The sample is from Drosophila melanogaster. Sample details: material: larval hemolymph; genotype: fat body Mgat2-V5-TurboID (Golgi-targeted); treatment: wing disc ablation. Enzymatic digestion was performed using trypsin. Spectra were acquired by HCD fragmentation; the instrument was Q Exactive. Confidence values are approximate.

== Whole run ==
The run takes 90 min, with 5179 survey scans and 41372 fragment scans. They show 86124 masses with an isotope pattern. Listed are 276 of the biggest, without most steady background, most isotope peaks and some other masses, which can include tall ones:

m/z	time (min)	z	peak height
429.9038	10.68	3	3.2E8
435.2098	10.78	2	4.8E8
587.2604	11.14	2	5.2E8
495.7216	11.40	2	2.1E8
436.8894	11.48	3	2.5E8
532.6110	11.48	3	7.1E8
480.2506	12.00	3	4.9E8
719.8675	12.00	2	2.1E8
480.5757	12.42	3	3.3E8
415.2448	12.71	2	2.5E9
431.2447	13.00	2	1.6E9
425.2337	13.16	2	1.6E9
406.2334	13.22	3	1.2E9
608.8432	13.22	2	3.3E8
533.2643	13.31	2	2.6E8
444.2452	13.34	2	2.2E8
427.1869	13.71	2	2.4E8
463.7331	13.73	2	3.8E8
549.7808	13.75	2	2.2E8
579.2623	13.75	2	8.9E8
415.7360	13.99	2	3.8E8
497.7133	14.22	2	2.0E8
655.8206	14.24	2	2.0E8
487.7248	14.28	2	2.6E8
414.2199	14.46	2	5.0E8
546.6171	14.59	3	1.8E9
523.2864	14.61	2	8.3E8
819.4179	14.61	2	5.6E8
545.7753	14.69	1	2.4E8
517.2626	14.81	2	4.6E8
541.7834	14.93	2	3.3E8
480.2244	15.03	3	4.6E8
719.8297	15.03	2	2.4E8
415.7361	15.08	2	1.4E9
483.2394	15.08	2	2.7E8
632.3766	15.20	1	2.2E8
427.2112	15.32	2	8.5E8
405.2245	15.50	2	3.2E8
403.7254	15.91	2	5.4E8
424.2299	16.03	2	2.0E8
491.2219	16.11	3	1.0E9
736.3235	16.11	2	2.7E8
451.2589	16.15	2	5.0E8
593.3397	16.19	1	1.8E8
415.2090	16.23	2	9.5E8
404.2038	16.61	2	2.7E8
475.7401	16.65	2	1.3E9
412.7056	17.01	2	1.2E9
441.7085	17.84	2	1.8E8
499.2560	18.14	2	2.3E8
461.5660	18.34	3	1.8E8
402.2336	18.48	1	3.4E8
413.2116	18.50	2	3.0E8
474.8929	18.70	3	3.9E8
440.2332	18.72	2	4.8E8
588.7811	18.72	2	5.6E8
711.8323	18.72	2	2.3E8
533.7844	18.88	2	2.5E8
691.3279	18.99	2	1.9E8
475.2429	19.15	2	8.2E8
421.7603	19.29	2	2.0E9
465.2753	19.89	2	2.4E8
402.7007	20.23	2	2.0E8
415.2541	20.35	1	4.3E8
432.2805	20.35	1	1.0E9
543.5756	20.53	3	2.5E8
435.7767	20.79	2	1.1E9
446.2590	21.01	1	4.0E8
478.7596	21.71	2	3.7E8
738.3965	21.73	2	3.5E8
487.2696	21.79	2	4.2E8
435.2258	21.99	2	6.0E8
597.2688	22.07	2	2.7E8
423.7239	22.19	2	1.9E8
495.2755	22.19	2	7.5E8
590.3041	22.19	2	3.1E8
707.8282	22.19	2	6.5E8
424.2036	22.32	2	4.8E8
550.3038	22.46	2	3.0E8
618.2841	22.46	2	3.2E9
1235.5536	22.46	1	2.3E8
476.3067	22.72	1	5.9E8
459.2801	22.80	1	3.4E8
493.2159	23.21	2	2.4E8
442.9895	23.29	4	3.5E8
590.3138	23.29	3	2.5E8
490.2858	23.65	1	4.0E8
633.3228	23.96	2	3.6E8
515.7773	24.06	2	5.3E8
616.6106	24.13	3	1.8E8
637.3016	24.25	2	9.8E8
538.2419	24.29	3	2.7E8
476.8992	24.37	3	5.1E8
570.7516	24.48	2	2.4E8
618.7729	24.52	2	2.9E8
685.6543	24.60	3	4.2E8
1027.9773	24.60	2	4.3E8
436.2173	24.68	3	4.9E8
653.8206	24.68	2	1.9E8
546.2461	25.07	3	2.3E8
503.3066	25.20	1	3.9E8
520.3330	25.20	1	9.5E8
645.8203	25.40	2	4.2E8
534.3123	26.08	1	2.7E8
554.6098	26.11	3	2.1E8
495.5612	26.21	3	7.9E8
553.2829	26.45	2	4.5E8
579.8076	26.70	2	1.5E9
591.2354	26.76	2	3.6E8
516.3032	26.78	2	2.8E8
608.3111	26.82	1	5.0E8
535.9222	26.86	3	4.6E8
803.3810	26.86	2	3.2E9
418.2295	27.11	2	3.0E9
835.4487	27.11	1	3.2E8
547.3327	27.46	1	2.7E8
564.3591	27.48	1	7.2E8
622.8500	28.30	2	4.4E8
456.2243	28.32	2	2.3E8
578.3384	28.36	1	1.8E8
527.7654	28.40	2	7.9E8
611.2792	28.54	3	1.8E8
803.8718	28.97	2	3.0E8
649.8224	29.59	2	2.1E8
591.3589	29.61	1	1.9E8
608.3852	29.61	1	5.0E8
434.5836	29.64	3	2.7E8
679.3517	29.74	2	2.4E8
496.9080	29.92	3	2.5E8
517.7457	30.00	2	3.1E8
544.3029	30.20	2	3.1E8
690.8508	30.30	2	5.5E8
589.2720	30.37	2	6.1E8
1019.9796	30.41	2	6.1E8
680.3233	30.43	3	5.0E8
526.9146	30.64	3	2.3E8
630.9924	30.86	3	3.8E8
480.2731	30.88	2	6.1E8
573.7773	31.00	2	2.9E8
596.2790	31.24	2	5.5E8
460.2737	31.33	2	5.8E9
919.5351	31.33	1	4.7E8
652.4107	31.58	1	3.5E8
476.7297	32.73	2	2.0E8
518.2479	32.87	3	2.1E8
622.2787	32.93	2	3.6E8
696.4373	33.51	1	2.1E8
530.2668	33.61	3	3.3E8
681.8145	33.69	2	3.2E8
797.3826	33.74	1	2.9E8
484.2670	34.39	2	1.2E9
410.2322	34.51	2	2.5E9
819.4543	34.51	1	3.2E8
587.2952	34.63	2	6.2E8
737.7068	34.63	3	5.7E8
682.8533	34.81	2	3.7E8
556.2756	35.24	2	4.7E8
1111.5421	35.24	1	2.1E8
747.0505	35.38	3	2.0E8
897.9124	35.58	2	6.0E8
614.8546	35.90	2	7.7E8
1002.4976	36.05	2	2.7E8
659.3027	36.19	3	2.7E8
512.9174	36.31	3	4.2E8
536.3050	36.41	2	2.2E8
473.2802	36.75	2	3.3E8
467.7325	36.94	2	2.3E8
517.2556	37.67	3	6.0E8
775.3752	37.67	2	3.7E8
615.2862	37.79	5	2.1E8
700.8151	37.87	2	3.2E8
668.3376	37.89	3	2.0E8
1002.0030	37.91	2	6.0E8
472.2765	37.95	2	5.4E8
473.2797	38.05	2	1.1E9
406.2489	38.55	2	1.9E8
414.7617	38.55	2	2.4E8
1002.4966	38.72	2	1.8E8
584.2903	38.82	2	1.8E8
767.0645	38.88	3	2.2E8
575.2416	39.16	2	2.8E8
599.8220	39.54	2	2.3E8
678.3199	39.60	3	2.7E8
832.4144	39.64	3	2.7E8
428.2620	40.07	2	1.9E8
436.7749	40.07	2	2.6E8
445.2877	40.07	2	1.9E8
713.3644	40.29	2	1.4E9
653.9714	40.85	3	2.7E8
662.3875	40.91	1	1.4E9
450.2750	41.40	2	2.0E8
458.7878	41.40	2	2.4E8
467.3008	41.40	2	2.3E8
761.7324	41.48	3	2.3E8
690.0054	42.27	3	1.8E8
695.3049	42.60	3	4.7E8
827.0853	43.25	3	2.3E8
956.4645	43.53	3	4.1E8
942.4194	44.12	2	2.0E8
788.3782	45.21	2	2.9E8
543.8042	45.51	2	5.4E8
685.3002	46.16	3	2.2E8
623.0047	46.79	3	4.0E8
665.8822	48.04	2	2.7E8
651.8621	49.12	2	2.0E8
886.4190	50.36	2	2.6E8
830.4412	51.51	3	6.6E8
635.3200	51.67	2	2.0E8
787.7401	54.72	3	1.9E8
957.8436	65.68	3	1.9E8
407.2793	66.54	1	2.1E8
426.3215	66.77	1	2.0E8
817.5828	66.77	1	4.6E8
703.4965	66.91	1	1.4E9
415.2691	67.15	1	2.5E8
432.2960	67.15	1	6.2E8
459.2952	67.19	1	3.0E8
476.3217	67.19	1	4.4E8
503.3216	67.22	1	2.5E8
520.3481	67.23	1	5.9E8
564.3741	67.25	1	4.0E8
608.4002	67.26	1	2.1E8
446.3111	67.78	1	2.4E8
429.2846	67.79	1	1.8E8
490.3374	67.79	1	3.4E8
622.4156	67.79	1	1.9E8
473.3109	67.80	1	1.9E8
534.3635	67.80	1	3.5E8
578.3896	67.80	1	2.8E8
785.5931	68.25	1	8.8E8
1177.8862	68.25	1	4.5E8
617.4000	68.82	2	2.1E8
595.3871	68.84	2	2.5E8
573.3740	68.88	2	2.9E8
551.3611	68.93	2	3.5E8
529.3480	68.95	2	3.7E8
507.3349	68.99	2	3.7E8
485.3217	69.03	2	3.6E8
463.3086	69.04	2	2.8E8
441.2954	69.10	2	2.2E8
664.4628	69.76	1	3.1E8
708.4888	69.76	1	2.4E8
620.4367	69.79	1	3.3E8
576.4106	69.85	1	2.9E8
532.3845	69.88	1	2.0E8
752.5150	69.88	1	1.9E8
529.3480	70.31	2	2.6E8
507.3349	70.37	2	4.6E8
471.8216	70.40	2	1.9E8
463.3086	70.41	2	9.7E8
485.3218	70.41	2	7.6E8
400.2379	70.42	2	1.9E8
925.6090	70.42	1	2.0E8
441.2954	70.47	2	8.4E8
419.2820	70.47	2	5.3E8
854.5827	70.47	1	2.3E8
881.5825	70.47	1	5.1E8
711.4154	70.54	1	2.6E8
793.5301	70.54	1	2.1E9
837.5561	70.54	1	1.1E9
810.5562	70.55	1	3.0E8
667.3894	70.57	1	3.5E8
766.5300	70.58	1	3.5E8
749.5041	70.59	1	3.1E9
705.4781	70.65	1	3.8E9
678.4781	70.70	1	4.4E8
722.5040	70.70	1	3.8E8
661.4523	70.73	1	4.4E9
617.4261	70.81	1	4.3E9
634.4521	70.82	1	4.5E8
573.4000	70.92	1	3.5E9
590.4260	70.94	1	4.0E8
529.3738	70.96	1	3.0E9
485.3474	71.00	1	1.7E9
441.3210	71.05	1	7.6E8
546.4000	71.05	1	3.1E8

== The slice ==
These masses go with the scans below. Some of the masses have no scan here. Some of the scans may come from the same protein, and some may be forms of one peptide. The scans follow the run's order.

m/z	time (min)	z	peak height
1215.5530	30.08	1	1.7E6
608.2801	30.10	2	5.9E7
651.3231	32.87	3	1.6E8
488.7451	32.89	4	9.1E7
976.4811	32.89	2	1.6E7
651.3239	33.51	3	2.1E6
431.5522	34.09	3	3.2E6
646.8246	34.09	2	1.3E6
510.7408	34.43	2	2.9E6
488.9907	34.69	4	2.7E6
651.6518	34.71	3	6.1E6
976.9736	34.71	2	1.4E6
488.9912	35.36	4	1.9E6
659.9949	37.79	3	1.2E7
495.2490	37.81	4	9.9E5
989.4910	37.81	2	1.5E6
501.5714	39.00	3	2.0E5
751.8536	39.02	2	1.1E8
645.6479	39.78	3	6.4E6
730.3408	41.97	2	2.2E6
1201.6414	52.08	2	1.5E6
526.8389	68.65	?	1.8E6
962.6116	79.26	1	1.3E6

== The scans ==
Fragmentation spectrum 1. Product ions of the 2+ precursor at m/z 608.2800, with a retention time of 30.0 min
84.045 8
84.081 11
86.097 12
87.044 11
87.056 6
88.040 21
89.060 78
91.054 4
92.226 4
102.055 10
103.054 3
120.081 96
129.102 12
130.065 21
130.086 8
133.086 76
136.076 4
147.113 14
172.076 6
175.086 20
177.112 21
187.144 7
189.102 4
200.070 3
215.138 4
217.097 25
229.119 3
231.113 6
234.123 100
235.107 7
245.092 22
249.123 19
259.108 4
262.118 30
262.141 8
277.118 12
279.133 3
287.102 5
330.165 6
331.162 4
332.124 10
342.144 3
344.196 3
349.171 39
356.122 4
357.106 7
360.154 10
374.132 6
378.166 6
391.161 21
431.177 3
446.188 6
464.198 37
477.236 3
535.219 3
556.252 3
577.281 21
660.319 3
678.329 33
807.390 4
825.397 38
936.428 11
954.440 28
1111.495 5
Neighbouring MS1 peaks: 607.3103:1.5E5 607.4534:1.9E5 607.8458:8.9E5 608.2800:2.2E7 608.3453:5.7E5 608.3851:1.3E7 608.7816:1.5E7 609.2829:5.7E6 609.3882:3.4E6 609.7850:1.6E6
Annotation: 147.113 y1 | 262.141 y2 | 349.171 y3 | 464.198 y4 | 577.281 y5 | 678.329 y6 | 825.397 y7 | 954.440 y8 | 262.118 b2 | 391.161 b3 | 129.102 y1-H2O | 130.086 y1-NH3 | 331.162 y3-H2O | 446.188 y4-H2O | 660.319 y6-H2O | 807.390 y7-H2O | 245.092 b2-NH3 | 374.132 b3-NH3 | 87.056 a1 | 234.123 a2 | 187.144 int TI-CO | 215.138 int TI | 229.119 int ID | 231.113 int FT-H2O | 249.123 int FT | 259.108 int FE-H2O | 277.118 int FE | 330.165 int TID | 360.154 int EFT-H2O | 378.166 int EFT | 431.177 int IDSD | 477.236 int FTID | 84.045 imm(E-H2O) | 84.081 imm(K-NH3) | 86.097 imm(L/I) | 88.040 imm(D) | 102.055 imm(E) | 120.081 imm(F)
ID: NFEFTIDSDK (very high)
Protein: Larval serum protein 1 gamma chain (Lsp1gamma, P11997)

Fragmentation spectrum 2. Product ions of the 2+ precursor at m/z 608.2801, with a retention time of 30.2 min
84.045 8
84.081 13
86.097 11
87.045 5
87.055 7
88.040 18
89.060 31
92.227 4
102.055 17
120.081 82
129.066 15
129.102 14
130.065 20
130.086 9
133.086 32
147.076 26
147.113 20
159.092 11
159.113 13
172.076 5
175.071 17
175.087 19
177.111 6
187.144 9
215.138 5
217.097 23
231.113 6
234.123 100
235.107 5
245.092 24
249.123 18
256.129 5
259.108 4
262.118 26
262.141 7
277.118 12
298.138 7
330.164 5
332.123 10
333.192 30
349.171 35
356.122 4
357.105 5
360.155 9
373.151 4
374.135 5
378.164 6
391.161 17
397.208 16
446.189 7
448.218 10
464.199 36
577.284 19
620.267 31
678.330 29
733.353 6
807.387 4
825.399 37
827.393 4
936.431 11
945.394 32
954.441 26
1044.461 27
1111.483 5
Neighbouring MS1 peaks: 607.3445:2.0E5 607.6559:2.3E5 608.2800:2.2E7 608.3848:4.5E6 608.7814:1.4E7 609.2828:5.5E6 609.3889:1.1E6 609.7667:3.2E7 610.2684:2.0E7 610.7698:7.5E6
Same precursor as scan 1 and at about the same time. The peaks in common include that scan's y1, y2, y3, y4, y5, y6, y7 and y8.
Annotation: 147.113 y1 | 262.141 y2 | 349.171 y3 | 464.199 y4 | 577.284 y5 | 678.330 y6 | 825.399 y7 | 954.441 y8 | 262.118 b2 | 391.161 b3 | 129.102 y1-H2O | 130.086 y1-NH3 | 446.189 y4-H2O | 807.387 y7-H2O | 936.431 y8-H2O | 245.092 b2-NH3 | 373.151 b3-H2O | 374.135 b3-NH3 | 87.055 a1 | 234.123 a2 | 187.144 int TI-CO | 215.138 int TI | 231.113 int FT-H2O | 249.123 int FT | 259.108 int FE-H2O | 277.118 int FE | 330.164 int TID | 360.155 int EFT-H2O | 378.164 int EFT | 84.045 imm(E-H2O) | 84.081 imm(K-NH3) | 86.097 imm(L/I) | 88.040 imm(D) | 102.055 imm(E) | 120.081 imm(F)
ID: NFEFTIDSDK (very high)
Protein: Larval serum protein 1 gamma chain (Lsp1gamma, P11997)

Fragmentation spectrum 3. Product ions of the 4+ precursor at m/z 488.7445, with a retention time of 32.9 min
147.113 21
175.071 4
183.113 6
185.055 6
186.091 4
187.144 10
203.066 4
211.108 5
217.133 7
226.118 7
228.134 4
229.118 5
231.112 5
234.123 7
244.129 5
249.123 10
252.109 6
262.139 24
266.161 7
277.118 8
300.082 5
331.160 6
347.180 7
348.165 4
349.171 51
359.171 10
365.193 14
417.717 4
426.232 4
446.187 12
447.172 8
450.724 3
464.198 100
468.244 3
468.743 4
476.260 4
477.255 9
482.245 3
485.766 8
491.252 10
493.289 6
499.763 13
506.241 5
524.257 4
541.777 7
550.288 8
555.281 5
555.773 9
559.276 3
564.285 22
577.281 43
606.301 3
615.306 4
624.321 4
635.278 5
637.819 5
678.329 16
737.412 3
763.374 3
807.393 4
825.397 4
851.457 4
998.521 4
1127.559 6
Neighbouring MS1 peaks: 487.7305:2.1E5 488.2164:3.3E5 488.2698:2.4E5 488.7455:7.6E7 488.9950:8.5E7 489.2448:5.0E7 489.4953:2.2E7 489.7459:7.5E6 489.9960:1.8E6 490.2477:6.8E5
Relative to scan 2, this peptide measures about 736.40 Da heavier. Shared peaks include that scan's y1, y2, y3, y4, y5, y6 and y7. Moved by the same mass: that scan's b2 to 998.521 (b8 here), b3 to 1127.559 (b9 here).
Annotation: 147.113 y1 | 262.139 y2 | 349.171 y3 | 464.198 y4 | 577.281 y5 | 678.329 y6 | 825.397 y7 | 228.134 b2 | 365.193 b3 | 493.289 b4 | 737.412 b6 | 851.457 b7 | 426.232 b7^2 | 998.521 b8 | 499.763 b8^2 | 1127.559 b9 | 564.285 b9^2 | 637.819 b10^2 | 244.129 y2-H2O | 331.160 y3-H2O | 446.187 y4-H2O | 447.172 y4-NH3 | 559.276 y5-H2O | 807.393 y7-H2O | 211.108 b2-NH3 | 347.180 b3-H2O | 348.165 b3-NH3 | 476.260 b4-NH3 | 417.717 b7-NH3^2 | 491.252 b8-NH3^2 | 555.281 b9-H2O^2 | 555.773 b9-NH3^2 | 175.071 int DS-CO | 185.055 int DS-H2O | 203.066 int DS | 229.118 int ID | 231.112 int FT-H2O | 249.123 int FT | 252.109 int NH | 266.161 int HK | 277.118 int FE | 359.171 int PFN | 477.255 int NHKP | 506.241 int PFNF | 635.278 int PFNFE
ID: LNHKPFNFEFTIDSDK (very high)
Protein: Larval serum protein 1 gamma chain (Lsp1gamma, P11997)

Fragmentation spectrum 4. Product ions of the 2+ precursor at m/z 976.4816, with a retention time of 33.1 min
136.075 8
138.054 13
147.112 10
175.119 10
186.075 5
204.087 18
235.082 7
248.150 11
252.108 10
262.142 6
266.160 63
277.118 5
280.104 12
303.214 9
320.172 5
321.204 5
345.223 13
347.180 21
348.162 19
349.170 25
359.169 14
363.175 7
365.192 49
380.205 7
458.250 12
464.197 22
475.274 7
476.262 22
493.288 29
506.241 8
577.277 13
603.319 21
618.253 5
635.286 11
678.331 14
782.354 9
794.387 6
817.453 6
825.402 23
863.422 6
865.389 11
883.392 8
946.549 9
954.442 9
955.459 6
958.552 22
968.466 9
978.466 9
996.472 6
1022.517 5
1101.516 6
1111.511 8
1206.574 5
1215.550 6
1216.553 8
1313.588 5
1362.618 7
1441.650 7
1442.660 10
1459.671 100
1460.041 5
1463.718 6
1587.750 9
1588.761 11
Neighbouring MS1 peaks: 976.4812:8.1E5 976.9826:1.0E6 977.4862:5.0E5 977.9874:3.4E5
Same neutral mass as scan 3, in a different charge state and at about the same time. Recurring here: scan 3's b4, y1, y2, y3, y4, y5, y6 and y7.
Annotation: 147.112 y1 | 262.142 y2 | 349.170 y3 | 464.197 y4 | 577.277 y5 | 678.331 y6 | 825.402 y7 | 954.442 y8 | 1101.516 y9 | 1215.550 y10 | 1362.618 y11 | 1459.671 y12 | 1587.750 y13 | 794.387 y13^2 | 365.192 b3 | 493.288 b4 | 1441.650 y12-H2O | 1442.660 y12-NH3 | 347.180 b3-H2O | 348.162 b3-NH3 | 475.274 b4-H2O | 476.262 b4-NH3 | 252.108 int NH | 266.160 int HK | 277.118 int FE | 359.169 int PFN | 380.205 int NHK | 506.241 int PFNF | 635.286 int PFNFE | 782.354 int PFNFEF | 1216.553 y10 M+1 | 1588.761 y13 M+1
ID: LNHKPFNFEFTIDSDK (very high)
Protein: Larval serum protein 1 gamma chain (Lsp1gamma, P11997)

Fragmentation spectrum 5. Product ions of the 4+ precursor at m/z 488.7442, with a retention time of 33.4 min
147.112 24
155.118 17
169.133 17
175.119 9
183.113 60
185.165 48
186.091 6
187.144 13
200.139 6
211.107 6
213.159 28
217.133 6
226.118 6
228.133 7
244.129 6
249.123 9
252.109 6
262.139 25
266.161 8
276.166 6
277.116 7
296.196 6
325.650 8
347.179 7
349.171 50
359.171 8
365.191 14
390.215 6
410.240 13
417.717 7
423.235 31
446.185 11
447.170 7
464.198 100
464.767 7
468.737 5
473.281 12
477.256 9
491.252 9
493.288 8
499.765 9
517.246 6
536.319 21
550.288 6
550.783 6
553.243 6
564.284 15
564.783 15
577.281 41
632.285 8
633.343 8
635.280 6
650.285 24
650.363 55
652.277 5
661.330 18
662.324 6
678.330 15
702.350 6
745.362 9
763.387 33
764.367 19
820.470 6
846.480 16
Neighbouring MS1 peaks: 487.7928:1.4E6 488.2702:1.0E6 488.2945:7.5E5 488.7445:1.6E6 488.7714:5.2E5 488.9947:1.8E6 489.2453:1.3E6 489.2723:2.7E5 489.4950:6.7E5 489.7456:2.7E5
Same neutral mass as scan 4, in a different charge state and at about the same time. Shared peaks include that scan's b3, b4, y1, y2, y3, y4, y5 and y6.
Annotation: 147.112 y1 | 262.139 y2 | 349.171 y3 | 464.198 y4 | 577.281 y5 | 678.330 y6 | 228.133 b2 | 365.191 b3 | 493.288 b4 | 499.765 b8^2 | 564.284 b9^2 | 244.129 y2-H2O | 446.185 y4-H2O | 447.170 y4-NH3 | 211.107 b2-NH3 | 347.179 b3-H2O | 417.717 b7-NH3^2 | 491.252 b8-NH3^2 | 200.139 a2 | 359.171 int PFN | 477.256 int NHKP | 635.280 int PFNFE | 564.783 b9^2 M+1
ID: LNHKPFNFEFTIDSDK (very high)
Protein: Larval serum protein 1 gamma chain (Lsp1gamma, P11997)

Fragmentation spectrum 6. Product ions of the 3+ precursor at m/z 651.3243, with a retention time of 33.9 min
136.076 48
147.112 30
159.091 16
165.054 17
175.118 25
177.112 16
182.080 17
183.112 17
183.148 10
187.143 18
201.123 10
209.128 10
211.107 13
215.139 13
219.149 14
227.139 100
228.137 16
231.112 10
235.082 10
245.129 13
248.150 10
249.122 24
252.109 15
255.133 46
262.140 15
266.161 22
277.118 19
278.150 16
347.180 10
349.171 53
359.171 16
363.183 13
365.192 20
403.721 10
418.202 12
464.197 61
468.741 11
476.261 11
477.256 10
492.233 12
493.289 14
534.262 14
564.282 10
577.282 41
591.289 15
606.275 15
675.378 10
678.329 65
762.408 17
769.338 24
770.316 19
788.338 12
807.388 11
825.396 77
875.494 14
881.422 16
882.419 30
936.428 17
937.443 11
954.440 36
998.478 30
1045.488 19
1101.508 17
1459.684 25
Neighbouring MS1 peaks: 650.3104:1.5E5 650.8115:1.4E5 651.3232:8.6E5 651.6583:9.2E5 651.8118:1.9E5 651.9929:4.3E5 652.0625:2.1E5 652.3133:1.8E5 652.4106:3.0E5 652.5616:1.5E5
Same neutral mass as scan 3, in a different charge state. Shared peaks include that scan's b9^2, y1, y2, y3, y4, y5, y6 and y7.
Annotation: 147.112 y1 | 262.140 y2 | 349.171 y3 | 464.197 y4 | 577.282 y5 | 678.329 y6 | 825.396 y7 | 954.440 y8 | 1101.508 y9 | 365.192 b3 | 493.289 b4 | 564.282 b9^2 | 807.388 y7-H2O | 936.428 y8-H2O | 211.107 b2-NH3 | 347.180 b3-H2O | 476.261 b4-NH3 | 359.171 int PFN | 477.256 int NHKP
ID: LNHKPFNFEFTIDSDK (very high)
Protein: Larval serum protein 1 gamma chain (Lsp1gamma, P11997)

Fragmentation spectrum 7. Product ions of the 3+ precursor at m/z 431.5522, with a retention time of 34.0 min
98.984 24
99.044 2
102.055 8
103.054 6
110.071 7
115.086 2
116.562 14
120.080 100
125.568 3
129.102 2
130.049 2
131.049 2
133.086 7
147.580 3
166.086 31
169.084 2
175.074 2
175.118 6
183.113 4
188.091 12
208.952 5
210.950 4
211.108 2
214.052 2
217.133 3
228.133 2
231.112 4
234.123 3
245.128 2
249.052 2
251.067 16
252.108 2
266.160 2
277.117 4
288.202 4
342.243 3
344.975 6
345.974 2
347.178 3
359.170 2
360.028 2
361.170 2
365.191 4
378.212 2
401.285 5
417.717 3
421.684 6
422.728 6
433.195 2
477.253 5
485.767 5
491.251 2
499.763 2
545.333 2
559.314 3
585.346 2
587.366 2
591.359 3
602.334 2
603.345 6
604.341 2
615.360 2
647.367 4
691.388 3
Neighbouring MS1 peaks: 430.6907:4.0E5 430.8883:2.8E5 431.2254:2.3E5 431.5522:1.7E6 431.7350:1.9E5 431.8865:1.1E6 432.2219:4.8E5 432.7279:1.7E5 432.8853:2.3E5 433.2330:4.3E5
Annotation: 166.086 y1 | 228.133 b2 | 365.191 b3 | 499.763 b8^2 | 277.117 y2-H2O | 211.108 b2-NH3 | 347.178 b3-H2O | 417.717 b7-NH3^2 | 491.251 b8-NH3^2 | 217.133 int PF-CO | 245.128 int PF | 252.108 int NH | 266.160 int HK | 359.170 int PFN | 102.055 imm(E) | 110.071 imm(H) | 120.080 imm(F)
ID: LNHKPFNFEF (low)
Protein: Larval serum protein 1 gamma chain (Lsp1gamma, P11997), if the peptide is right

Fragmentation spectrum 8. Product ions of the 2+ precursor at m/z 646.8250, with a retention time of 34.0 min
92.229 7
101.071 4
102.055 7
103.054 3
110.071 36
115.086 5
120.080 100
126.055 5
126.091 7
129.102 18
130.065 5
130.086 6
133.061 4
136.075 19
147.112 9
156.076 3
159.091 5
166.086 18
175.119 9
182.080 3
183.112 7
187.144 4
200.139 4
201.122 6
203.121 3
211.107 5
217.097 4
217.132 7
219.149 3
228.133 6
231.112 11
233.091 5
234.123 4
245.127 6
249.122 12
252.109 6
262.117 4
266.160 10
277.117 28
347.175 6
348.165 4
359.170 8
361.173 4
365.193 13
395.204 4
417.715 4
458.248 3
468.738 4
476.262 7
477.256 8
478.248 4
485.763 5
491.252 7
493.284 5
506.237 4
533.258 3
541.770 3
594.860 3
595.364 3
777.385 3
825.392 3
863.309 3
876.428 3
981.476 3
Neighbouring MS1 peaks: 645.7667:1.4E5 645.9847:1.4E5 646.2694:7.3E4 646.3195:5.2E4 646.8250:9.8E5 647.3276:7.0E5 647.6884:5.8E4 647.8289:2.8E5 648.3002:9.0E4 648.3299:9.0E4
Annotation: 166.086 y1 | 533.258 y8^2 | 228.133 b2 | 365.193 b3 | 493.284 b4 | 277.117 y2-H2O | 211.107 b2-NH3 | 348.165 b3-NH3 | 476.262 b4-NH3 | 417.715 b7-NH3^2 | 491.252 b8-NH3^2 | 200.139 a2 | 217.132 int PF-CO | 234.123 int FN-CO | 245.127 int PF | 252.109 int NH | 262.117 int FN | 266.160 int HK | 359.170 int PFN | 477.256 int NHKP | 506.237 int PFNF | 102.055 imm(E) | 110.071 imm(H) | 120.080 imm(F)
ID: LNHKPFNFEF (low)
Protein: Larval serum protein 1 gamma chain (Lsp1gamma, P11997), if the peptide is right

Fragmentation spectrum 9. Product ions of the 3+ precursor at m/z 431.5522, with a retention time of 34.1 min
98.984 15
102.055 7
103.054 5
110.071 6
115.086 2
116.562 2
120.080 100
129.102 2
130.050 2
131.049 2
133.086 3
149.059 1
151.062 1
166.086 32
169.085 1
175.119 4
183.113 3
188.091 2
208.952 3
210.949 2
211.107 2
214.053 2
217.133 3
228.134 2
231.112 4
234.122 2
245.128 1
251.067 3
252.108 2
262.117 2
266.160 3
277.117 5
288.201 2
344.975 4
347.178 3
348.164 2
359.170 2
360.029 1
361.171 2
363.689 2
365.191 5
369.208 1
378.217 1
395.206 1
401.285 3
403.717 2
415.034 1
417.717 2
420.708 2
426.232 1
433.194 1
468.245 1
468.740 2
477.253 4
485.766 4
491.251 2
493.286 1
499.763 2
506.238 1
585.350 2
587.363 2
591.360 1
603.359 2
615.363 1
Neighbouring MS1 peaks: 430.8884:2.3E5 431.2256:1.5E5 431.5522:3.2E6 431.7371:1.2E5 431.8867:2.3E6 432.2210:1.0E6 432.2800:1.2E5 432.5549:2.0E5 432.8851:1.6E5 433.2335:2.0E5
Compared with scan 5, the neutral mass is about 659.31 Da lighter. Shared peaks include scan 5's b2, b3, b4 and b8^2.
Annotation: 166.086 y1 | 228.134 b2 | 365.191 b3 | 493.286 b4 | 369.208 b6^2 | 426.232 b7^2 | 499.763 b8^2 | 277.117 y2-H2O | 211.107 b2-NH3 | 347.178 b3-H2O | 348.164 b3-NH3 | 417.717 b7-NH3^2 | 491.251 b8-NH3^2 | 217.133 int PF-CO | 234.122 int FN-CO | 245.128 int PF | 252.108 int NH | 262.117 int FN | 266.160 int HK | 359.170 int PFN | 477.253 int NHKP | 506.238 int PFNF | 102.055 imm(E) | 110.071 imm(H) | 120.080 imm(F)
ID: LNHKPFNFEF (very high)
Protein: Larval serum protein 1 gamma chain (Lsp1gamma, P11997)

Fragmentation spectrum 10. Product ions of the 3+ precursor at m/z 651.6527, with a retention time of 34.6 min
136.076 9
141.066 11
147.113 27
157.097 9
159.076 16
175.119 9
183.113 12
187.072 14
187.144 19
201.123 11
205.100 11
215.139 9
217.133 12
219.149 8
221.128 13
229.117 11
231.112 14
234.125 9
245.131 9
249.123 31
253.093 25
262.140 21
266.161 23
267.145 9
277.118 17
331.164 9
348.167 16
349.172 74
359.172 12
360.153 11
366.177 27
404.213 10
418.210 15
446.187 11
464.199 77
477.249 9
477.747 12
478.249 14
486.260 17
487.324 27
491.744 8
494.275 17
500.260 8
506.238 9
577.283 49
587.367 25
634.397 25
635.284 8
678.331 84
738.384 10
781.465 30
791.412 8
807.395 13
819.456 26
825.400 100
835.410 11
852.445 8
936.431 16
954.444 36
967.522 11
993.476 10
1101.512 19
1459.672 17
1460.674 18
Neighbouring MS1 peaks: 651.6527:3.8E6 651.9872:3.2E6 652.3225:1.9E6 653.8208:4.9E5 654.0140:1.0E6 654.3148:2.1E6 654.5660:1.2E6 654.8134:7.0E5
Compared with scan 6, the neutral mass is about 0.99 Da heavier. The peaks in common include that scan's y2, y3, y4, y5, y6, y7, y8 and y9. Moved by the same mass: that scan's b3 to 366.177, b4 to 494.275.
Annotation: 147.113 y1 | 262.140 y2 | 349.172 y3 | 464.199 y4 | 577.283 y5 | 678.331 y6 | 825.400 y7 | 954.444 y8 | 1101.512 y9 | 1459.672 y12 | 229.117 b2 | 366.177 b3 | 494.275 b4 | 852.445 b7 | 500.260 b8^2 | 331.164 y3-H2O | 446.187 y4-H2O | 807.395 y7-H2O | 936.431 y8-H2O | 348.167 b3-H2O | 477.249 b4-NH3 | 835.410 b7-NH3 | 418.210 b7-NH3^2 | 491.744 b8-NH3^2 | 201.123 a2 | 187.144 int TI-CO | 215.139 int TI | 217.133 int PF-CO | 221.128 int FT-CO | 231.112 int FT-H2O | 245.131 int PF | 249.123 int FT | 253.093 int N(deam)H | 266.161 int HK | 277.118 int FE | 359.172 int PFN | 506.238 int PFNF | 635.284 int PFNFE | 1460.674 y12 M+1
ID: LN(deam)HKPFNFEFTIDSDK (high)
Protein: Larval serum protein 1 gamma chain (Lsp1gamma, P11997)

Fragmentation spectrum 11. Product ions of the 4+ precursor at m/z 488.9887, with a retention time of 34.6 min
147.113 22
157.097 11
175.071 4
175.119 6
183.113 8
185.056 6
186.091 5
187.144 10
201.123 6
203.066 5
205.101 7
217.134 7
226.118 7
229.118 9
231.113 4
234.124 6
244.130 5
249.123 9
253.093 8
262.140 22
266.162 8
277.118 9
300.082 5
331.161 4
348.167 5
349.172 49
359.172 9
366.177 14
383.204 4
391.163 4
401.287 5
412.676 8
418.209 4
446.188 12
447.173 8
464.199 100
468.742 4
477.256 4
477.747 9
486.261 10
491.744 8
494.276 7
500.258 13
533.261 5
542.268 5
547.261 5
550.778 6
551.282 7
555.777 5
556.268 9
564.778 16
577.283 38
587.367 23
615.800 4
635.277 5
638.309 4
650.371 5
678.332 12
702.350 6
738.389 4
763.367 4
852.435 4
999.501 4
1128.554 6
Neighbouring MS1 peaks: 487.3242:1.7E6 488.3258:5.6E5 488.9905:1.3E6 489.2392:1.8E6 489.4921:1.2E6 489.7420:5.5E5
The same neutral mass as scan 10, in a different charge state and at about the same time. Shared peaks include scan 10's b7, b8^2, y1, y2, y3, y4, y5 and y6.
Annotation: 147.113 y1 | 262.140 y2 | 349.172 y3 | 464.199 y4 | 577.283 y5 | 678.332 y6 | 229.118 b2 | 366.177 b3 | 494.276 b4 | 738.389 b6 | 852.435 b7 | 999.501 b8 | 500.258 b8^2 | 1128.554 b9 | 564.778 b9^2 | 638.309 b10^2 | 244.130 y2-H2O | 331.161 y3-H2O | 446.188 y4-H2O | 447.173 y4-NH3 | 348.167 b3-H2O | 418.209 b7-NH3^2 | 491.744 b8-NH3^2 | 555.777 b9-H2O^2 | 556.268 b9-NH3^2 | 201.123 a2 | 175.071 int DS-CO | 185.056 int DS-H2O | 203.066 int DS | 231.113 int FT-H2O | 249.123 int FT | 253.093 int N(deam)H | 266.162 int HK | 277.118 int FE | 359.172 int PFN | 391.163 int NFE
ID: LN(deam)HKPFNFEFTIDSDK (high)
Protein: Larval serum protein 1 gamma chain (Lsp1gamma, P11997)

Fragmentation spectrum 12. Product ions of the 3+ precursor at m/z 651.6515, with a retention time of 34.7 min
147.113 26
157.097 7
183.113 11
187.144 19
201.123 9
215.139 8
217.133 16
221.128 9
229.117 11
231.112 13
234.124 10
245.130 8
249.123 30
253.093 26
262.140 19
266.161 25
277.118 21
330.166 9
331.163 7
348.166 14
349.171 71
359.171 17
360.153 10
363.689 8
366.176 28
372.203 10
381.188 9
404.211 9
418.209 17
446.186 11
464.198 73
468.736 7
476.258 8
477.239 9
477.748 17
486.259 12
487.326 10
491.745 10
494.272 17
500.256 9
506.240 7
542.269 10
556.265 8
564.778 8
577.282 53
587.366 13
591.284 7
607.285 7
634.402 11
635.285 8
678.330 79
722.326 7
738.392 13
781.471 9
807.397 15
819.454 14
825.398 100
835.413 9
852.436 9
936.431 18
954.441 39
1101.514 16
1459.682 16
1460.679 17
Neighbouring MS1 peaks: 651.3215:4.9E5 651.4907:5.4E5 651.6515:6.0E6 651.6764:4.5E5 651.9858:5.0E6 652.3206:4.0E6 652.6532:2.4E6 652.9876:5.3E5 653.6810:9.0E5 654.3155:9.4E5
The same precursor as scan 10 and at about the same time. Shared peaks include that scan's y3, y4, y5, y6, y7, y8, y9 and y12.
Annotation: 147.113 y1 | 262.140 y2 | 349.171 y3 | 464.198 y4 | 577.282 y5 | 678.330 y6 | 825.398 y7 | 954.441 y8 | 1101.514 y9 | 1459.682 y12 | 229.117 b2 | 366.176 b3 | 494.272 b4 | 738.392 b6 | 852.436 b7 | 500.256 b8^2 | 564.778 b9^2 | 331.163 y3-H2O | 446.186 y4-H2O | 936.431 y8-H2O | 348.166 b3-H2O | 476.258 b4-H2O | 835.413 b7-NH3 | 418.209 b7-NH3^2 | 491.745 b8-NH3^2 | 556.265 b9-NH3^2 | 201.123 a2 | 187.144 int TI-CO | 215.139 int TI | 217.133 int PF-CO | 221.128 int FT-CO | 231.112 int FT-H2O | 245.130 int PF | 249.123 int FT | 253.093 int N(deam)H | 266.161 int HK | 277.118 int FE | 330.166 int TID | 359.171 int PFN | 381.188 int N(deam)HK | 506.240 int PFNF | 635.285 int PFNFE | 1460.679 y12 M+1
ID: LN(deam)HKPFNFEFTIDSDK (high)
Protein: Larval serum protein 1 gamma chain (Lsp1gamma, P11997)

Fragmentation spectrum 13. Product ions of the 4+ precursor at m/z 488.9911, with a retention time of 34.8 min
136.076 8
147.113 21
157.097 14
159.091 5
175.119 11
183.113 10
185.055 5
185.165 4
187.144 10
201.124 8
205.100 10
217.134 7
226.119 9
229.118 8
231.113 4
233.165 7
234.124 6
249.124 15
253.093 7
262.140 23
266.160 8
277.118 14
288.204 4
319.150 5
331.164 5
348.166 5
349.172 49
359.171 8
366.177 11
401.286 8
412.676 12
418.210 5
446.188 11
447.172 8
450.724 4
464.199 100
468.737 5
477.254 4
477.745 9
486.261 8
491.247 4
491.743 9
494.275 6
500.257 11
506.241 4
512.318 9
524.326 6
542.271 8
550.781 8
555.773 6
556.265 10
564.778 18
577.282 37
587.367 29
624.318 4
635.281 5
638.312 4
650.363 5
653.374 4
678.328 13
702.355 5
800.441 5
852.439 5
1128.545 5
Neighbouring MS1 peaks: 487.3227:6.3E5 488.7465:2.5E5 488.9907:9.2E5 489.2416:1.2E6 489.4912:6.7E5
Same neutral mass as scan 10, in a different charge state and at about the same time. Shared peaks include that scan's b7, b8^2, y1, y2, y3, y4, y5 and y6.
Annotation: 147.113 y1 | 262.140 y2 | 349.172 y3 | 464.199 y4 | 577.282 y5 | 678.328 y6 | 229.118 b2 | 366.177 b3 | 494.275 b4 | 852.439 b7 | 500.257 b8^2 | 1128.545 b9 | 564.778 b9^2 | 638.312 b10^2 | 331.164 y3-H2O | 446.188 y4-H2O | 447.172 y4-NH3 | 348.166 b3-H2O | 418.210 b7-NH3^2 | 491.247 b8-H2O^2 | 491.743 b8-NH3^2 | 555.773 b9-H2O^2 | 556.265 b9-NH3^2 | 201.124 a2 | 231.113 int FT-H2O | 249.124 int FT | 253.093 int N(deam)H | 266.160 int HK | 277.118 int FE | 359.171 int PFN | 506.241 int PFNF | 635.281 int PFNFE
ID: LN(deam)HKPFNFEFTIDSDK (high)
Protein: Larval serum protein 1 gamma chain (Lsp1gamma, P11997)

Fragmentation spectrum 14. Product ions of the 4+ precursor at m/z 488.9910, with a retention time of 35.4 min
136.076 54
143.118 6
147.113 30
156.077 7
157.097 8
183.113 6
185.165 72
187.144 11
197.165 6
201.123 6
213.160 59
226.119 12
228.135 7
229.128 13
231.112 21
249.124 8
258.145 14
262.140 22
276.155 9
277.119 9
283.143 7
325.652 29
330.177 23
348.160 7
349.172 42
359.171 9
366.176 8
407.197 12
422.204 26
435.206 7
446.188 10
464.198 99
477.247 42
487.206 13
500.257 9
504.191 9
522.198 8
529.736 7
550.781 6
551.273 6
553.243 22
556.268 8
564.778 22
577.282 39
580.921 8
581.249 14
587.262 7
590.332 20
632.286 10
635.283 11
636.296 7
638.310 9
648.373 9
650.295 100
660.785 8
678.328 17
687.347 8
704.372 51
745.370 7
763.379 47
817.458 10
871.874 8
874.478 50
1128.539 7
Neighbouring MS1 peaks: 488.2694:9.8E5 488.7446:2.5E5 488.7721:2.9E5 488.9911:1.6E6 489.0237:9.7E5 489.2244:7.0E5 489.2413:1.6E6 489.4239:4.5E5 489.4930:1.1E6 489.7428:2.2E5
Same precursor as scan 13. The peaks in common include scan 13's b9^2, b10^2, y1, y2, y3, y4, y5 and y6.
Annotation: 147.113 y1 | 262.140 y2 | 349.172 y3 | 464.198 y4 | 577.282 y5 | 678.328 y6 | 366.176 b3 | 500.257 b8^2 | 1128.539 b9 | 564.778 b9^2 | 638.310 b10^2 | 745.370 b12^2 | 446.188 y4-H2O | 477.247 b4-NH3 | 556.268 b9-NH3^2 | 201.123 a2 | 359.171 int PFN | 635.283 int PFNFE
ID: LN(deam)HKPFNFEFTIDSDK (moderate); or LNHKPFN(deam)FEFTIDSDK (very low)
Protein: Larval serum protein 1 gamma chain (Lsp1gamma, P11997)

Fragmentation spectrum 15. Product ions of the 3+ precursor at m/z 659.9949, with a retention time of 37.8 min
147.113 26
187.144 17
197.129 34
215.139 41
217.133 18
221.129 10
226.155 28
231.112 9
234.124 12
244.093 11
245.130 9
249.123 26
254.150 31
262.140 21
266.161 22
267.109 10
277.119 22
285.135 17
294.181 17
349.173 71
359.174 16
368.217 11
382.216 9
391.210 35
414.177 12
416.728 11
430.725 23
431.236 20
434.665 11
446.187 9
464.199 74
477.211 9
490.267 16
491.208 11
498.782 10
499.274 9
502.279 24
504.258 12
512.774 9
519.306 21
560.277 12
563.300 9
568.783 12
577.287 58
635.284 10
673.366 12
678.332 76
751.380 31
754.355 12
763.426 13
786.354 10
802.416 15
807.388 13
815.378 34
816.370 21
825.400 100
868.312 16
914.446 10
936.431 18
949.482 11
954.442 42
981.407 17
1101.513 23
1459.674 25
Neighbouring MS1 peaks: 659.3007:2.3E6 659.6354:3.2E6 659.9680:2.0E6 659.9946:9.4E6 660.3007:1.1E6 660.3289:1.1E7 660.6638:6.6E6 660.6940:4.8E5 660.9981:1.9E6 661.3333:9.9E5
Compared with scan 6, this peptide measures about 26.01 Da heavier. Shared peaks include scan 6's y2, y3, y4, y5, y6, y7, y8 and y9. Moved by the same mass: scan 6's b3 to 391.210, b4 to 519.306.
Annotation: 147.113 y1 | 262.140 y2 | 349.173 y3 | 464.199 y4 | 577.287 y5 | 678.332 y6 | 825.400 y7 | 954.442 y8 | 1101.513 y9 | 1459.674 y12 | 254.150 b2 | 391.210 b3 | 519.306 b4 | 763.426 b6 | 382.216 b6^2 | 512.774 b8^2 | 446.187 y4-H2O | 807.388 y7-H2O | 936.431 y8-H2O | 502.279 b4-NH3 | 430.725 b7-NH3^2 | 504.258 b8-NH3^2 | 568.783 b9-NH3^2 | 226.155 a2 | 187.144 int TI-CO | 197.129 int TI-H2O | 215.139 int TI | 217.133 int PF-CO | 221.129 int FT-CO | 231.112 int FT-H2O | 245.130 int PF | 249.123 int FT | 266.161 int HK | 277.119 int FE | 359.174 int PFN | 635.284 int PFNFE
ID: (+26)-LNHKPFNFEFTIDSDK (high)
Protein: Larval serum protein 1 gamma chain (Lsp1gamma, P11997)

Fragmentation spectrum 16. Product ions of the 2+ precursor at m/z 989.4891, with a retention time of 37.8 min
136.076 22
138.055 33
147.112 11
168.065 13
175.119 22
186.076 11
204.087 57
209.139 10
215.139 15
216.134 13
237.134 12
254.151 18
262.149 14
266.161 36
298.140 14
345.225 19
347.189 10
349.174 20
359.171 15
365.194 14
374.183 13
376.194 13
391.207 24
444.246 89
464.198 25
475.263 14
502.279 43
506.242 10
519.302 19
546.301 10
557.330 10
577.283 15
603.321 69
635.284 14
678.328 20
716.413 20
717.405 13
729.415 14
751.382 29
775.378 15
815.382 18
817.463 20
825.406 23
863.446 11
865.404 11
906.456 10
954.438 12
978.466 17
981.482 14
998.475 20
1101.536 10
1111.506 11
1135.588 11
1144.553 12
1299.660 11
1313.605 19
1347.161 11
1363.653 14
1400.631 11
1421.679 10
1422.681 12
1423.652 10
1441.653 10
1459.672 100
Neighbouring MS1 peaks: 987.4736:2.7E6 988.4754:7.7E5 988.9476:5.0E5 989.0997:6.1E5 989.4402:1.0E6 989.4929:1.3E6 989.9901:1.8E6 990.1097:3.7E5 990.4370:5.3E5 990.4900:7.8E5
The same neutral mass as scan 15, at another charge and at about the same time. The peaks in common include scan 15's y1, y3, y4, y5, y6, y7, y8 and y12.
Annotation: 147.112 y1 | 349.174 y3 | 464.198 y4 | 577.283 y5 | 678.328 y6 | 825.406 y7 | 954.438 y8 | 1459.672 y12 | 254.151 b2 | 391.207 b3 | 519.302 b4 | 1441.653 y12-H2O | 374.183 b3-NH3 | 502.279 b4-NH3 | 359.171 int PFN | 506.242 int PFNF | 635.284 int PFNFE
ID: (+26)-LNHKPFNFEFTIDSDK (high)
Protein: Larval serum protein 1 gamma chain (Lsp1gamma, P11997)

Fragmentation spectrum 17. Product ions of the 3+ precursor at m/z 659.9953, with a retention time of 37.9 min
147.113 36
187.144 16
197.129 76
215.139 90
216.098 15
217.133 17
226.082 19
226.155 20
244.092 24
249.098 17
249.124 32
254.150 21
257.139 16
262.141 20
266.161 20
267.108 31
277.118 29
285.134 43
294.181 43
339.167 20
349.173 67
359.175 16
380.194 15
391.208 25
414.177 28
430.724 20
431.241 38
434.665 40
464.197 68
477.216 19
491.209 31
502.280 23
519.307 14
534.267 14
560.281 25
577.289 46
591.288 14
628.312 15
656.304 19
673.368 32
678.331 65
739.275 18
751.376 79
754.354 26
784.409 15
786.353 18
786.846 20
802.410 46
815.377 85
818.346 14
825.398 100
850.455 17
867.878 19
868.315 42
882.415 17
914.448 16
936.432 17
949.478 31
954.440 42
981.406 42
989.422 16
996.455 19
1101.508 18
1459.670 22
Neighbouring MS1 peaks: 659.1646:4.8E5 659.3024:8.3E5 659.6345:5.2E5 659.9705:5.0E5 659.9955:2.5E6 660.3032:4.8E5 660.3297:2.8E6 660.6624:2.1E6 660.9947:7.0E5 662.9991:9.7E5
Same neutral mass as scan 16, in a different charge state and at about the same time. Shared peaks include that scan's y1, y3, y4, y5, y6, y7, y8 and y12.
Annotation: 147.113 y1 | 262.141 y2 | 349.173 y3 | 464.197 y4 | 577.289 y5 | 678.331 y6 | 825.398 y7 | 954.440 y8 | 1101.508 y9 | 1459.670 y12 | 254.150 b2 | 391.208 b3 | 519.307 b4 | 936.432 y8-H2O | 502.280 b4-NH3 | 430.724 b7-NH3^2 | 226.155 a2
ID: (+26)-LNHKPFNFEFTIDSDK (high)
Protein: Larval serum protein 1 gamma chain (Lsp1gamma, P11997)

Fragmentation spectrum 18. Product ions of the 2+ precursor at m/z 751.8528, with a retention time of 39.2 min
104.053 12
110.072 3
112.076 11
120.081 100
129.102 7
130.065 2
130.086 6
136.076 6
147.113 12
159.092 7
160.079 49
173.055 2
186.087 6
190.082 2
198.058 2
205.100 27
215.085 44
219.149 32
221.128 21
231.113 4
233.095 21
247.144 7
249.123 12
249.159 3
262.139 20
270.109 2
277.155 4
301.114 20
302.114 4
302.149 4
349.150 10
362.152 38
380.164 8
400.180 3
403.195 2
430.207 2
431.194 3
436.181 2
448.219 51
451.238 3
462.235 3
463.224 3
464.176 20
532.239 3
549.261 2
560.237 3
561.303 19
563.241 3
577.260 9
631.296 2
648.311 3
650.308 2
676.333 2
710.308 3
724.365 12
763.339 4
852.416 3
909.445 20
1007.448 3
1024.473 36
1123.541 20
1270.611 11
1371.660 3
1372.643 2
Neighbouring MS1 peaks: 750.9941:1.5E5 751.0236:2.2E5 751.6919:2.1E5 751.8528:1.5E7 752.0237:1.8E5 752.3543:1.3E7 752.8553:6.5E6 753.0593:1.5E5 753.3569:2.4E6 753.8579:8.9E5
Annotation: 147.113 y1 | 262.139 y2 | 448.219 y3 | 561.303 y4 | 724.365 y5 | 852.416 y6 | 909.445 y7 | 1024.473 y8 | 1123.541 y9 | 1270.611 y10 | 1371.660 y11 | 233.095 b2 | 380.164 b3 | 129.102 y1-H2O | 130.086 y1-NH3 | 430.207 y3-H2O | 431.194 y3-NH3 | 1007.448 y8-NH3 | 215.085 b2-H2O | 362.152 b3-H2O | 205.100 a2 | 173.055 int DG | 186.087 int GQ | 219.149 int FV-CO | 221.128 int TF-CO | 231.113 int TF-H2O | 247.144 int FV | 249.123 int TF | 249.159 int YI-CO | 277.155 int YI | 301.114 int DGQ | 302.114 int WD | 349.150 int GQY | 400.180 int VDGQ | 462.235 int GQYI | 464.176 int DGQY | 104.053 imm(M) | 120.081 imm(F) | 136.076 imm(Y) | 159.092 imm(W)
ID: MTFVDGQYIWDK (very high)
Protein: Larval serum protein 1 gamma chain (Lsp1gamma, P11997)

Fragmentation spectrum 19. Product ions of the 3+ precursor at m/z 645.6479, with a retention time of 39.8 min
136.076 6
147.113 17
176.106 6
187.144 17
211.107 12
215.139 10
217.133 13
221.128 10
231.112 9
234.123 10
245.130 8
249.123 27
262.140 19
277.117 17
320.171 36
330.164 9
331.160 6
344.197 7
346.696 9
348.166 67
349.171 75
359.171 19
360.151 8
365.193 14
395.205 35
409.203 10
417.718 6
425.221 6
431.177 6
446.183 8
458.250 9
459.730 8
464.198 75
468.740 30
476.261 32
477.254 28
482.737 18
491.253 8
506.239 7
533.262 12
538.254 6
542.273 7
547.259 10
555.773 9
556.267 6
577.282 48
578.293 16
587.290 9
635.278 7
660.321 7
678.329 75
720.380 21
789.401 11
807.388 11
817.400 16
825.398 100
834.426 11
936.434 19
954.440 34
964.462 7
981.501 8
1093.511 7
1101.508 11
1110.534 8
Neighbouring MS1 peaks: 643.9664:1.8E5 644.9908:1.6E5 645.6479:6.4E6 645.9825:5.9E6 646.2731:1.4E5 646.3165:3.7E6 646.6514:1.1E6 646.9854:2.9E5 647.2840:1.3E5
Annotation: 147.113 y1 | 262.140 y2 | 349.171 y3 | 464.198 y4 | 577.282 y5 | 678.329 y6 | 825.398 y7 | 954.440 y8 | 1101.508 y9 | 211.107 b2 | 348.166 b3 | 476.261 b4 | 720.380 b6 | 834.426 b7 | 417.718 b7^2 | 981.501 b8 | 491.253 b8^2 | 1110.534 b9 | 555.773 b9^2 | 331.160 y3-H2O | 446.183 y4-H2O | 660.321 y6-H2O | 807.388 y7-H2O | 936.434 y8-H2O | 458.250 b4-H2O | 817.400 b7-NH3 | 409.203 b7-NH3^2 | 964.462 b8-NH3 | 482.737 b8-NH3^2 | 1093.511 b9-NH3 | 547.259 b9-NH3^2 | 320.171 a3 | 187.144 int TI-CO | 215.139 int TI | 217.133 int PF-CO | 221.128 int FT-CO | 231.112 int FT-H2O | 245.130 int PF | 249.123 int FT | 277.117 int FE | 330.164 int TID | 359.171 int PFN | 431.177 int IDSD | 506.239 int PFNF | 635.278 int PFNFE
ID: LN(-nh3)HKPFNFEFTIDSDK (low)
Protein: Larval serum protein 1 gamma chain (Lsp1gamma, P11997), if the peptide is right

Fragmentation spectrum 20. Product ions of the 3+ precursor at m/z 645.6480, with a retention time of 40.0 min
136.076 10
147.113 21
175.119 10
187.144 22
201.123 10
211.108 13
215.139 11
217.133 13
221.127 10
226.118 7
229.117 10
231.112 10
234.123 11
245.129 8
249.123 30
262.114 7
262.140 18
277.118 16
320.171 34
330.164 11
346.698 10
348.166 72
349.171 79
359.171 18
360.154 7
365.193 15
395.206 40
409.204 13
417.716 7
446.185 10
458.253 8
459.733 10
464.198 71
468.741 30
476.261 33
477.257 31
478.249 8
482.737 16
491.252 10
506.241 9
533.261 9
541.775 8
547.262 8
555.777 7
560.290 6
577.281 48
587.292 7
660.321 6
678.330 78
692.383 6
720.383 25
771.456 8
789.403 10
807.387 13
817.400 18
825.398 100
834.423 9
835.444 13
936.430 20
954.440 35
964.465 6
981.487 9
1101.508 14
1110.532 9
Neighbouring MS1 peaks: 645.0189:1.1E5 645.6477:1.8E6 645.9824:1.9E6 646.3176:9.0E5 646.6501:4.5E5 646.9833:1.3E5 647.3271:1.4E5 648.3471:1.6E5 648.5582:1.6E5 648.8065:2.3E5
Annotation: 147.113 y1 | 262.140 y2 | 349.171 y3 | 464.198 y4 | 577.281 y5 | 678.330 y6 | 825.398 y7 | 954.440 y8 | 1101.508 y9 | 211.108 b2 | 348.166 b3 | 476.261 b4 | 720.383 b6 | 834.423 b7 | 417.716 b7^2 | 981.487 b8 | 491.252 b8^2 | 1110.532 b9 | 555.777 b9^2 | 446.185 y4-H2O | 660.321 y6-H2O | 807.387 y7-H2O | 936.430 y8-H2O | 458.253 b4-H2O | 817.400 b7-NH3 | 409.204 b7-NH3^2 | 964.465 b8-NH3 | 482.737 b8-NH3^2 | 547.262 b9-NH3^2 | 320.171 a3 | 692.383 a6 | 187.144 int TI-CO | 201.123 int ID-CO | 215.139 int TI | 217.133 int PF-CO | 221.127 int FT-CO | 229.117 int ID | 231.112 int FT-H2O | 245.129 int PF | 249.123 int FT | 277.118 int FE | 330.164 int TID | 359.171 int PFN | 506.241 int PFNF
ID: LN(-nh3)HKPFNFEFTIDSDK (low)
Protein: Larval serum protein 1 gamma chain (Lsp1gamma, P11997), if the peptide is right

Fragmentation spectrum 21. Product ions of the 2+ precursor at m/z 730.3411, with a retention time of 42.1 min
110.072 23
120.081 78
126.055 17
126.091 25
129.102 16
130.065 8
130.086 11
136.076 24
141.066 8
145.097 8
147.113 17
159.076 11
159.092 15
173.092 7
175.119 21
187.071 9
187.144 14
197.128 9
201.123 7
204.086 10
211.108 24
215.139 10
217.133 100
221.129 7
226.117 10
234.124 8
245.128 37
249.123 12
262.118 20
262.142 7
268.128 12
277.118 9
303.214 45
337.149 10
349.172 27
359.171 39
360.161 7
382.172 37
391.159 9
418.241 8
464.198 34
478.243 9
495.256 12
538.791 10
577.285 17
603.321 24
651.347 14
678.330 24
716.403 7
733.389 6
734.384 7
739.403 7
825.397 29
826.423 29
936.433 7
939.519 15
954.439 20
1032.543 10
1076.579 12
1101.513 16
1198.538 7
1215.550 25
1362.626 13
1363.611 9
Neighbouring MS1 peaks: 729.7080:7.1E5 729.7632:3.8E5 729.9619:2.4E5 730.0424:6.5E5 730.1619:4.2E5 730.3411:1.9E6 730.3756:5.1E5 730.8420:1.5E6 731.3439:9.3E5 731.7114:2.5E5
Against scan 2, the neutral mass is about 244.12 Da heavier. Shared peaks include scan 2's y1, y2, y3, y4, y5, y6, y7 and y8.
Annotation: 147.113 y1 | 262.142 y2 | 349.172 y3 | 464.198 y4 | 577.285 y5 | 678.330 y6 | 825.397 y7 | 954.439 y8 | 1101.513 y9 | 1215.550 y10 | 1362.626 y11 | 245.128 b2 | 359.171 b3 | 1198.538 b10 | 129.102 y1-H2O | 130.086 y1-NH3 | 936.433 y8-H2O | 217.133 a2 | 187.144 int TI-CO | 197.128 int TI-H2O | 215.139 int TI | 221.129 int FT-CO | 234.124 int FN-CO | 249.123 int FT | 262.118 int FN | 277.118 int FE | 391.159 int NFE | 120.081 imm(F)
ID: PFNFEFTIDSDK (very high)
Protein: Larval serum protein 1 gamma chain (Lsp1gamma, P11997)

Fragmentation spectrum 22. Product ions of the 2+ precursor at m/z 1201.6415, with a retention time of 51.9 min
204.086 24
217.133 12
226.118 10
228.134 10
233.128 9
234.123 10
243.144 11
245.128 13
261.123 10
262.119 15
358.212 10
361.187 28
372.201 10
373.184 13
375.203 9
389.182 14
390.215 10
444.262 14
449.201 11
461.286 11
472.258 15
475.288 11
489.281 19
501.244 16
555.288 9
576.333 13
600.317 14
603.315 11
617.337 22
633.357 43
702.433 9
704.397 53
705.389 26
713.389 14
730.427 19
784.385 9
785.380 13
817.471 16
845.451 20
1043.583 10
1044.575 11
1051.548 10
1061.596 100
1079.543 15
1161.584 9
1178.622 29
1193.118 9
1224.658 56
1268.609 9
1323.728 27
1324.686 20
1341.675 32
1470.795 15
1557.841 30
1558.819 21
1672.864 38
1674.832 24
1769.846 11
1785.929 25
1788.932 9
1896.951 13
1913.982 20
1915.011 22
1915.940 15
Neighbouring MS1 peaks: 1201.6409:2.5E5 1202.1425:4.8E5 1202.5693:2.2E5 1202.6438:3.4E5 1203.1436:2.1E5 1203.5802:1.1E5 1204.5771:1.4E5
Annotation: 475.288 y4 | 576.333 y5 | 633.357 y6 | 704.397 y7 | 817.471 y8 | 1061.596 y10 | 1224.658 y11 | 1323.728 y12 | 1470.795 y13 | 1557.841 y14 | 1672.864 y15 | 1785.929 y16 | 1913.982 y17 | 243.144 b2 | 390.215 b3 | 489.281 b4 | 617.337 b5 | 730.427 b6 | 845.451 b7 | 1079.543 b9 | 1178.622 b10 | 1341.675 b11 | 1043.583 y10-H2O | 1044.575 y10-NH3 | 1896.951 y17-NH3 | 226.118 b2-NH3 | 372.201 b3-H2O | 373.184 b3-NH3 | 472.258 b4-NH3 | 600.317 b5-NH3 | 713.389 b6-NH3 | 1161.584 b10-NH3 | 461.286 a4 | 702.433 a6 | 1051.548 a9 | 1193.118 precursor-NH3^2 | 217.133 int PF-CO | 228.134 int VQ | 233.128 int YP-CO | 234.123 int NF-CO | 245.128 int PF | 261.123 int YP | 262.119 int NF | 358.212 int PFI | 361.187 int NFV | 375.203 int FVQ | 449.201 int DSFV
ID: KNFVQIDSFVYPFIAGTNTIK (very high)
Protein: Larval serum protein 1 gamma chain (Lsp1gamma, P11997)

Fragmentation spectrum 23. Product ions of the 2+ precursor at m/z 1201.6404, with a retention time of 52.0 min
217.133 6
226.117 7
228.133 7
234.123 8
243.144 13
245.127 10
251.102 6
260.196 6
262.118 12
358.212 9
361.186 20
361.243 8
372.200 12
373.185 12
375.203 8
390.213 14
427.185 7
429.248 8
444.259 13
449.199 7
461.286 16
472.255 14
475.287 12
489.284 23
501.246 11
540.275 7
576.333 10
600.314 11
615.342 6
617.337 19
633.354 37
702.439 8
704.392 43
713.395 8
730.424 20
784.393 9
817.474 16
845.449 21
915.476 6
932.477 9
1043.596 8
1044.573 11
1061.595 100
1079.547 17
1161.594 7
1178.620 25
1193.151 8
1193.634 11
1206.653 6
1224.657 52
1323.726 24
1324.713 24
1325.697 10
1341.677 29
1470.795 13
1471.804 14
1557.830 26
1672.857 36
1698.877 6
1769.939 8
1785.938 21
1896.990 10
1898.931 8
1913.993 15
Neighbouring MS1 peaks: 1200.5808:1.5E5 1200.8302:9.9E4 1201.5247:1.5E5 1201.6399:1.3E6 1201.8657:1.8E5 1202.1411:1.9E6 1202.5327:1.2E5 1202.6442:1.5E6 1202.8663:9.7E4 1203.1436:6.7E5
Same precursor as scan 22 and at about the same time. The peaks in common include that scan's y10, y11, y12, y13, y14, y15, y16 and y17.
Annotation: 260.196 y2 | 361.243 y3 | 475.287 y4 | 576.333 y5 | 633.354 y6 | 704.392 y7 | 817.474 y8 | 1061.595 y10 | 1224.657 y11 | 1323.726 y12 | 1470.795 y13 | 1557.830 y14 | 1672.857 y15 | 1785.938 y16 | 1913.993 y17 | 243.144 b2 | 390.213 b3 | 489.284 b4 | 617.337 b5 | 730.424 b6 | 845.449 b7 | 932.477 b8 | 1079.547 b9 | 1178.620 b10 | 1341.677 b11 | 1698.877 b14 | 615.342 y6-H2O | 1044.573 y10-NH3 | 1206.653 y11-H2O | 226.117 b2-NH3 | 372.200 b3-H2O | 373.185 b3-NH3 | 472.255 b4-NH3 | 600.314 b5-NH3 | 713.395 b6-NH3 | 1161.594 b10-NH3 | 784.393 b13-H2O^2 | 461.286 a4 | 217.133 int PF-CO | 228.133 int VQ | 234.123 int NF-CO | 245.127 int PF | 262.118 int NF | 358.212 int PFI | 361.186 int NFV | 375.203 int FVQ | 429.248 int PFIA | 449.199 int DSFV | 1471.804 y13 M+1
ID: KNFVQIDSFVYPFIAGTNTIK (very high)
Protein: Larval serum protein 1 gamma chain (Lsp1gamma, P11997)

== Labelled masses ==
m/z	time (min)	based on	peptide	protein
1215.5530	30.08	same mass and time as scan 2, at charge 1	NFEFTIDSDK	Lsp1gamma
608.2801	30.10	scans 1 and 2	NFEFTIDSDK	Lsp1gamma
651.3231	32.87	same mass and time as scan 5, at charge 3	LNHKPFNFEFTIDSDK	Lsp1gamma
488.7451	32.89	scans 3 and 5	LNHKPFNFEFTIDSDK	Lsp1gamma
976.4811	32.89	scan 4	LNHKPFNFEFTIDSDK	Lsp1gamma
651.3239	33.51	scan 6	LNHKPFNFEFTIDSDK	Lsp1gamma
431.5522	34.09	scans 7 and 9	LNHKPFNFEF	Lsp1gamma
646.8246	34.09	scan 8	LNHKPFNFEF (only a guess)	Lsp1gamma, if the peptide is right
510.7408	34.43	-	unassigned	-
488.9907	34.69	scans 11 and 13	LN(deam)HKPFNFEFTIDSDK	Lsp1gamma
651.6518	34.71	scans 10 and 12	LN(deam)HKPFNFEFTIDSDK	Lsp1gamma
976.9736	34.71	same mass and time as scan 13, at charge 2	LN(deam)HKPFNFEFTIDSDK	Lsp1gamma
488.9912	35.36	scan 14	LN(deam)HKPFNFEFTIDSDK (site uncertain)	Lsp1gamma
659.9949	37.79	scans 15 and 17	(+26)-LNHKPFNFEFTIDSDK	Lsp1gamma
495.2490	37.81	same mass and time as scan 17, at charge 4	(+26)-LNHKPFNFEFTIDSDK	Lsp1gamma
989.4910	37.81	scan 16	(+26)-LNHKPFNFEFTIDSDK	Lsp1gamma
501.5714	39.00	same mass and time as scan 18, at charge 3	MTFVDGQYIWDK	Lsp1gamma
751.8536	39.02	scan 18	MTFVDGQYIWDK	Lsp1gamma
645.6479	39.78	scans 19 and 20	LN(-nh3)HKPFNFEFTIDSDK (only a guess)	Lsp1gamma, if the peptide is right
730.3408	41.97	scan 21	PFNFEFTIDSDK	Lsp1gamma
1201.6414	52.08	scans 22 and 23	KNFVQIDSFVYPFIAGTNTIK	Lsp1gamma
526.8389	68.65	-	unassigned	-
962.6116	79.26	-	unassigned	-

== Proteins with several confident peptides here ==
- Scans 1, 2, 3, 4, 5, 6, 9, 10, 11, 12, 13, 14, 15, 16, 17, 18, 21, 22 and 23: 6 peptides of Larval serum protein 1 gamma chain (Lsp1gamma, P11997). These scans cover residues 539-550, 559-574 and 602-622 of its 772 residues. Scans 7, 8, 19 and 20 may belong here too.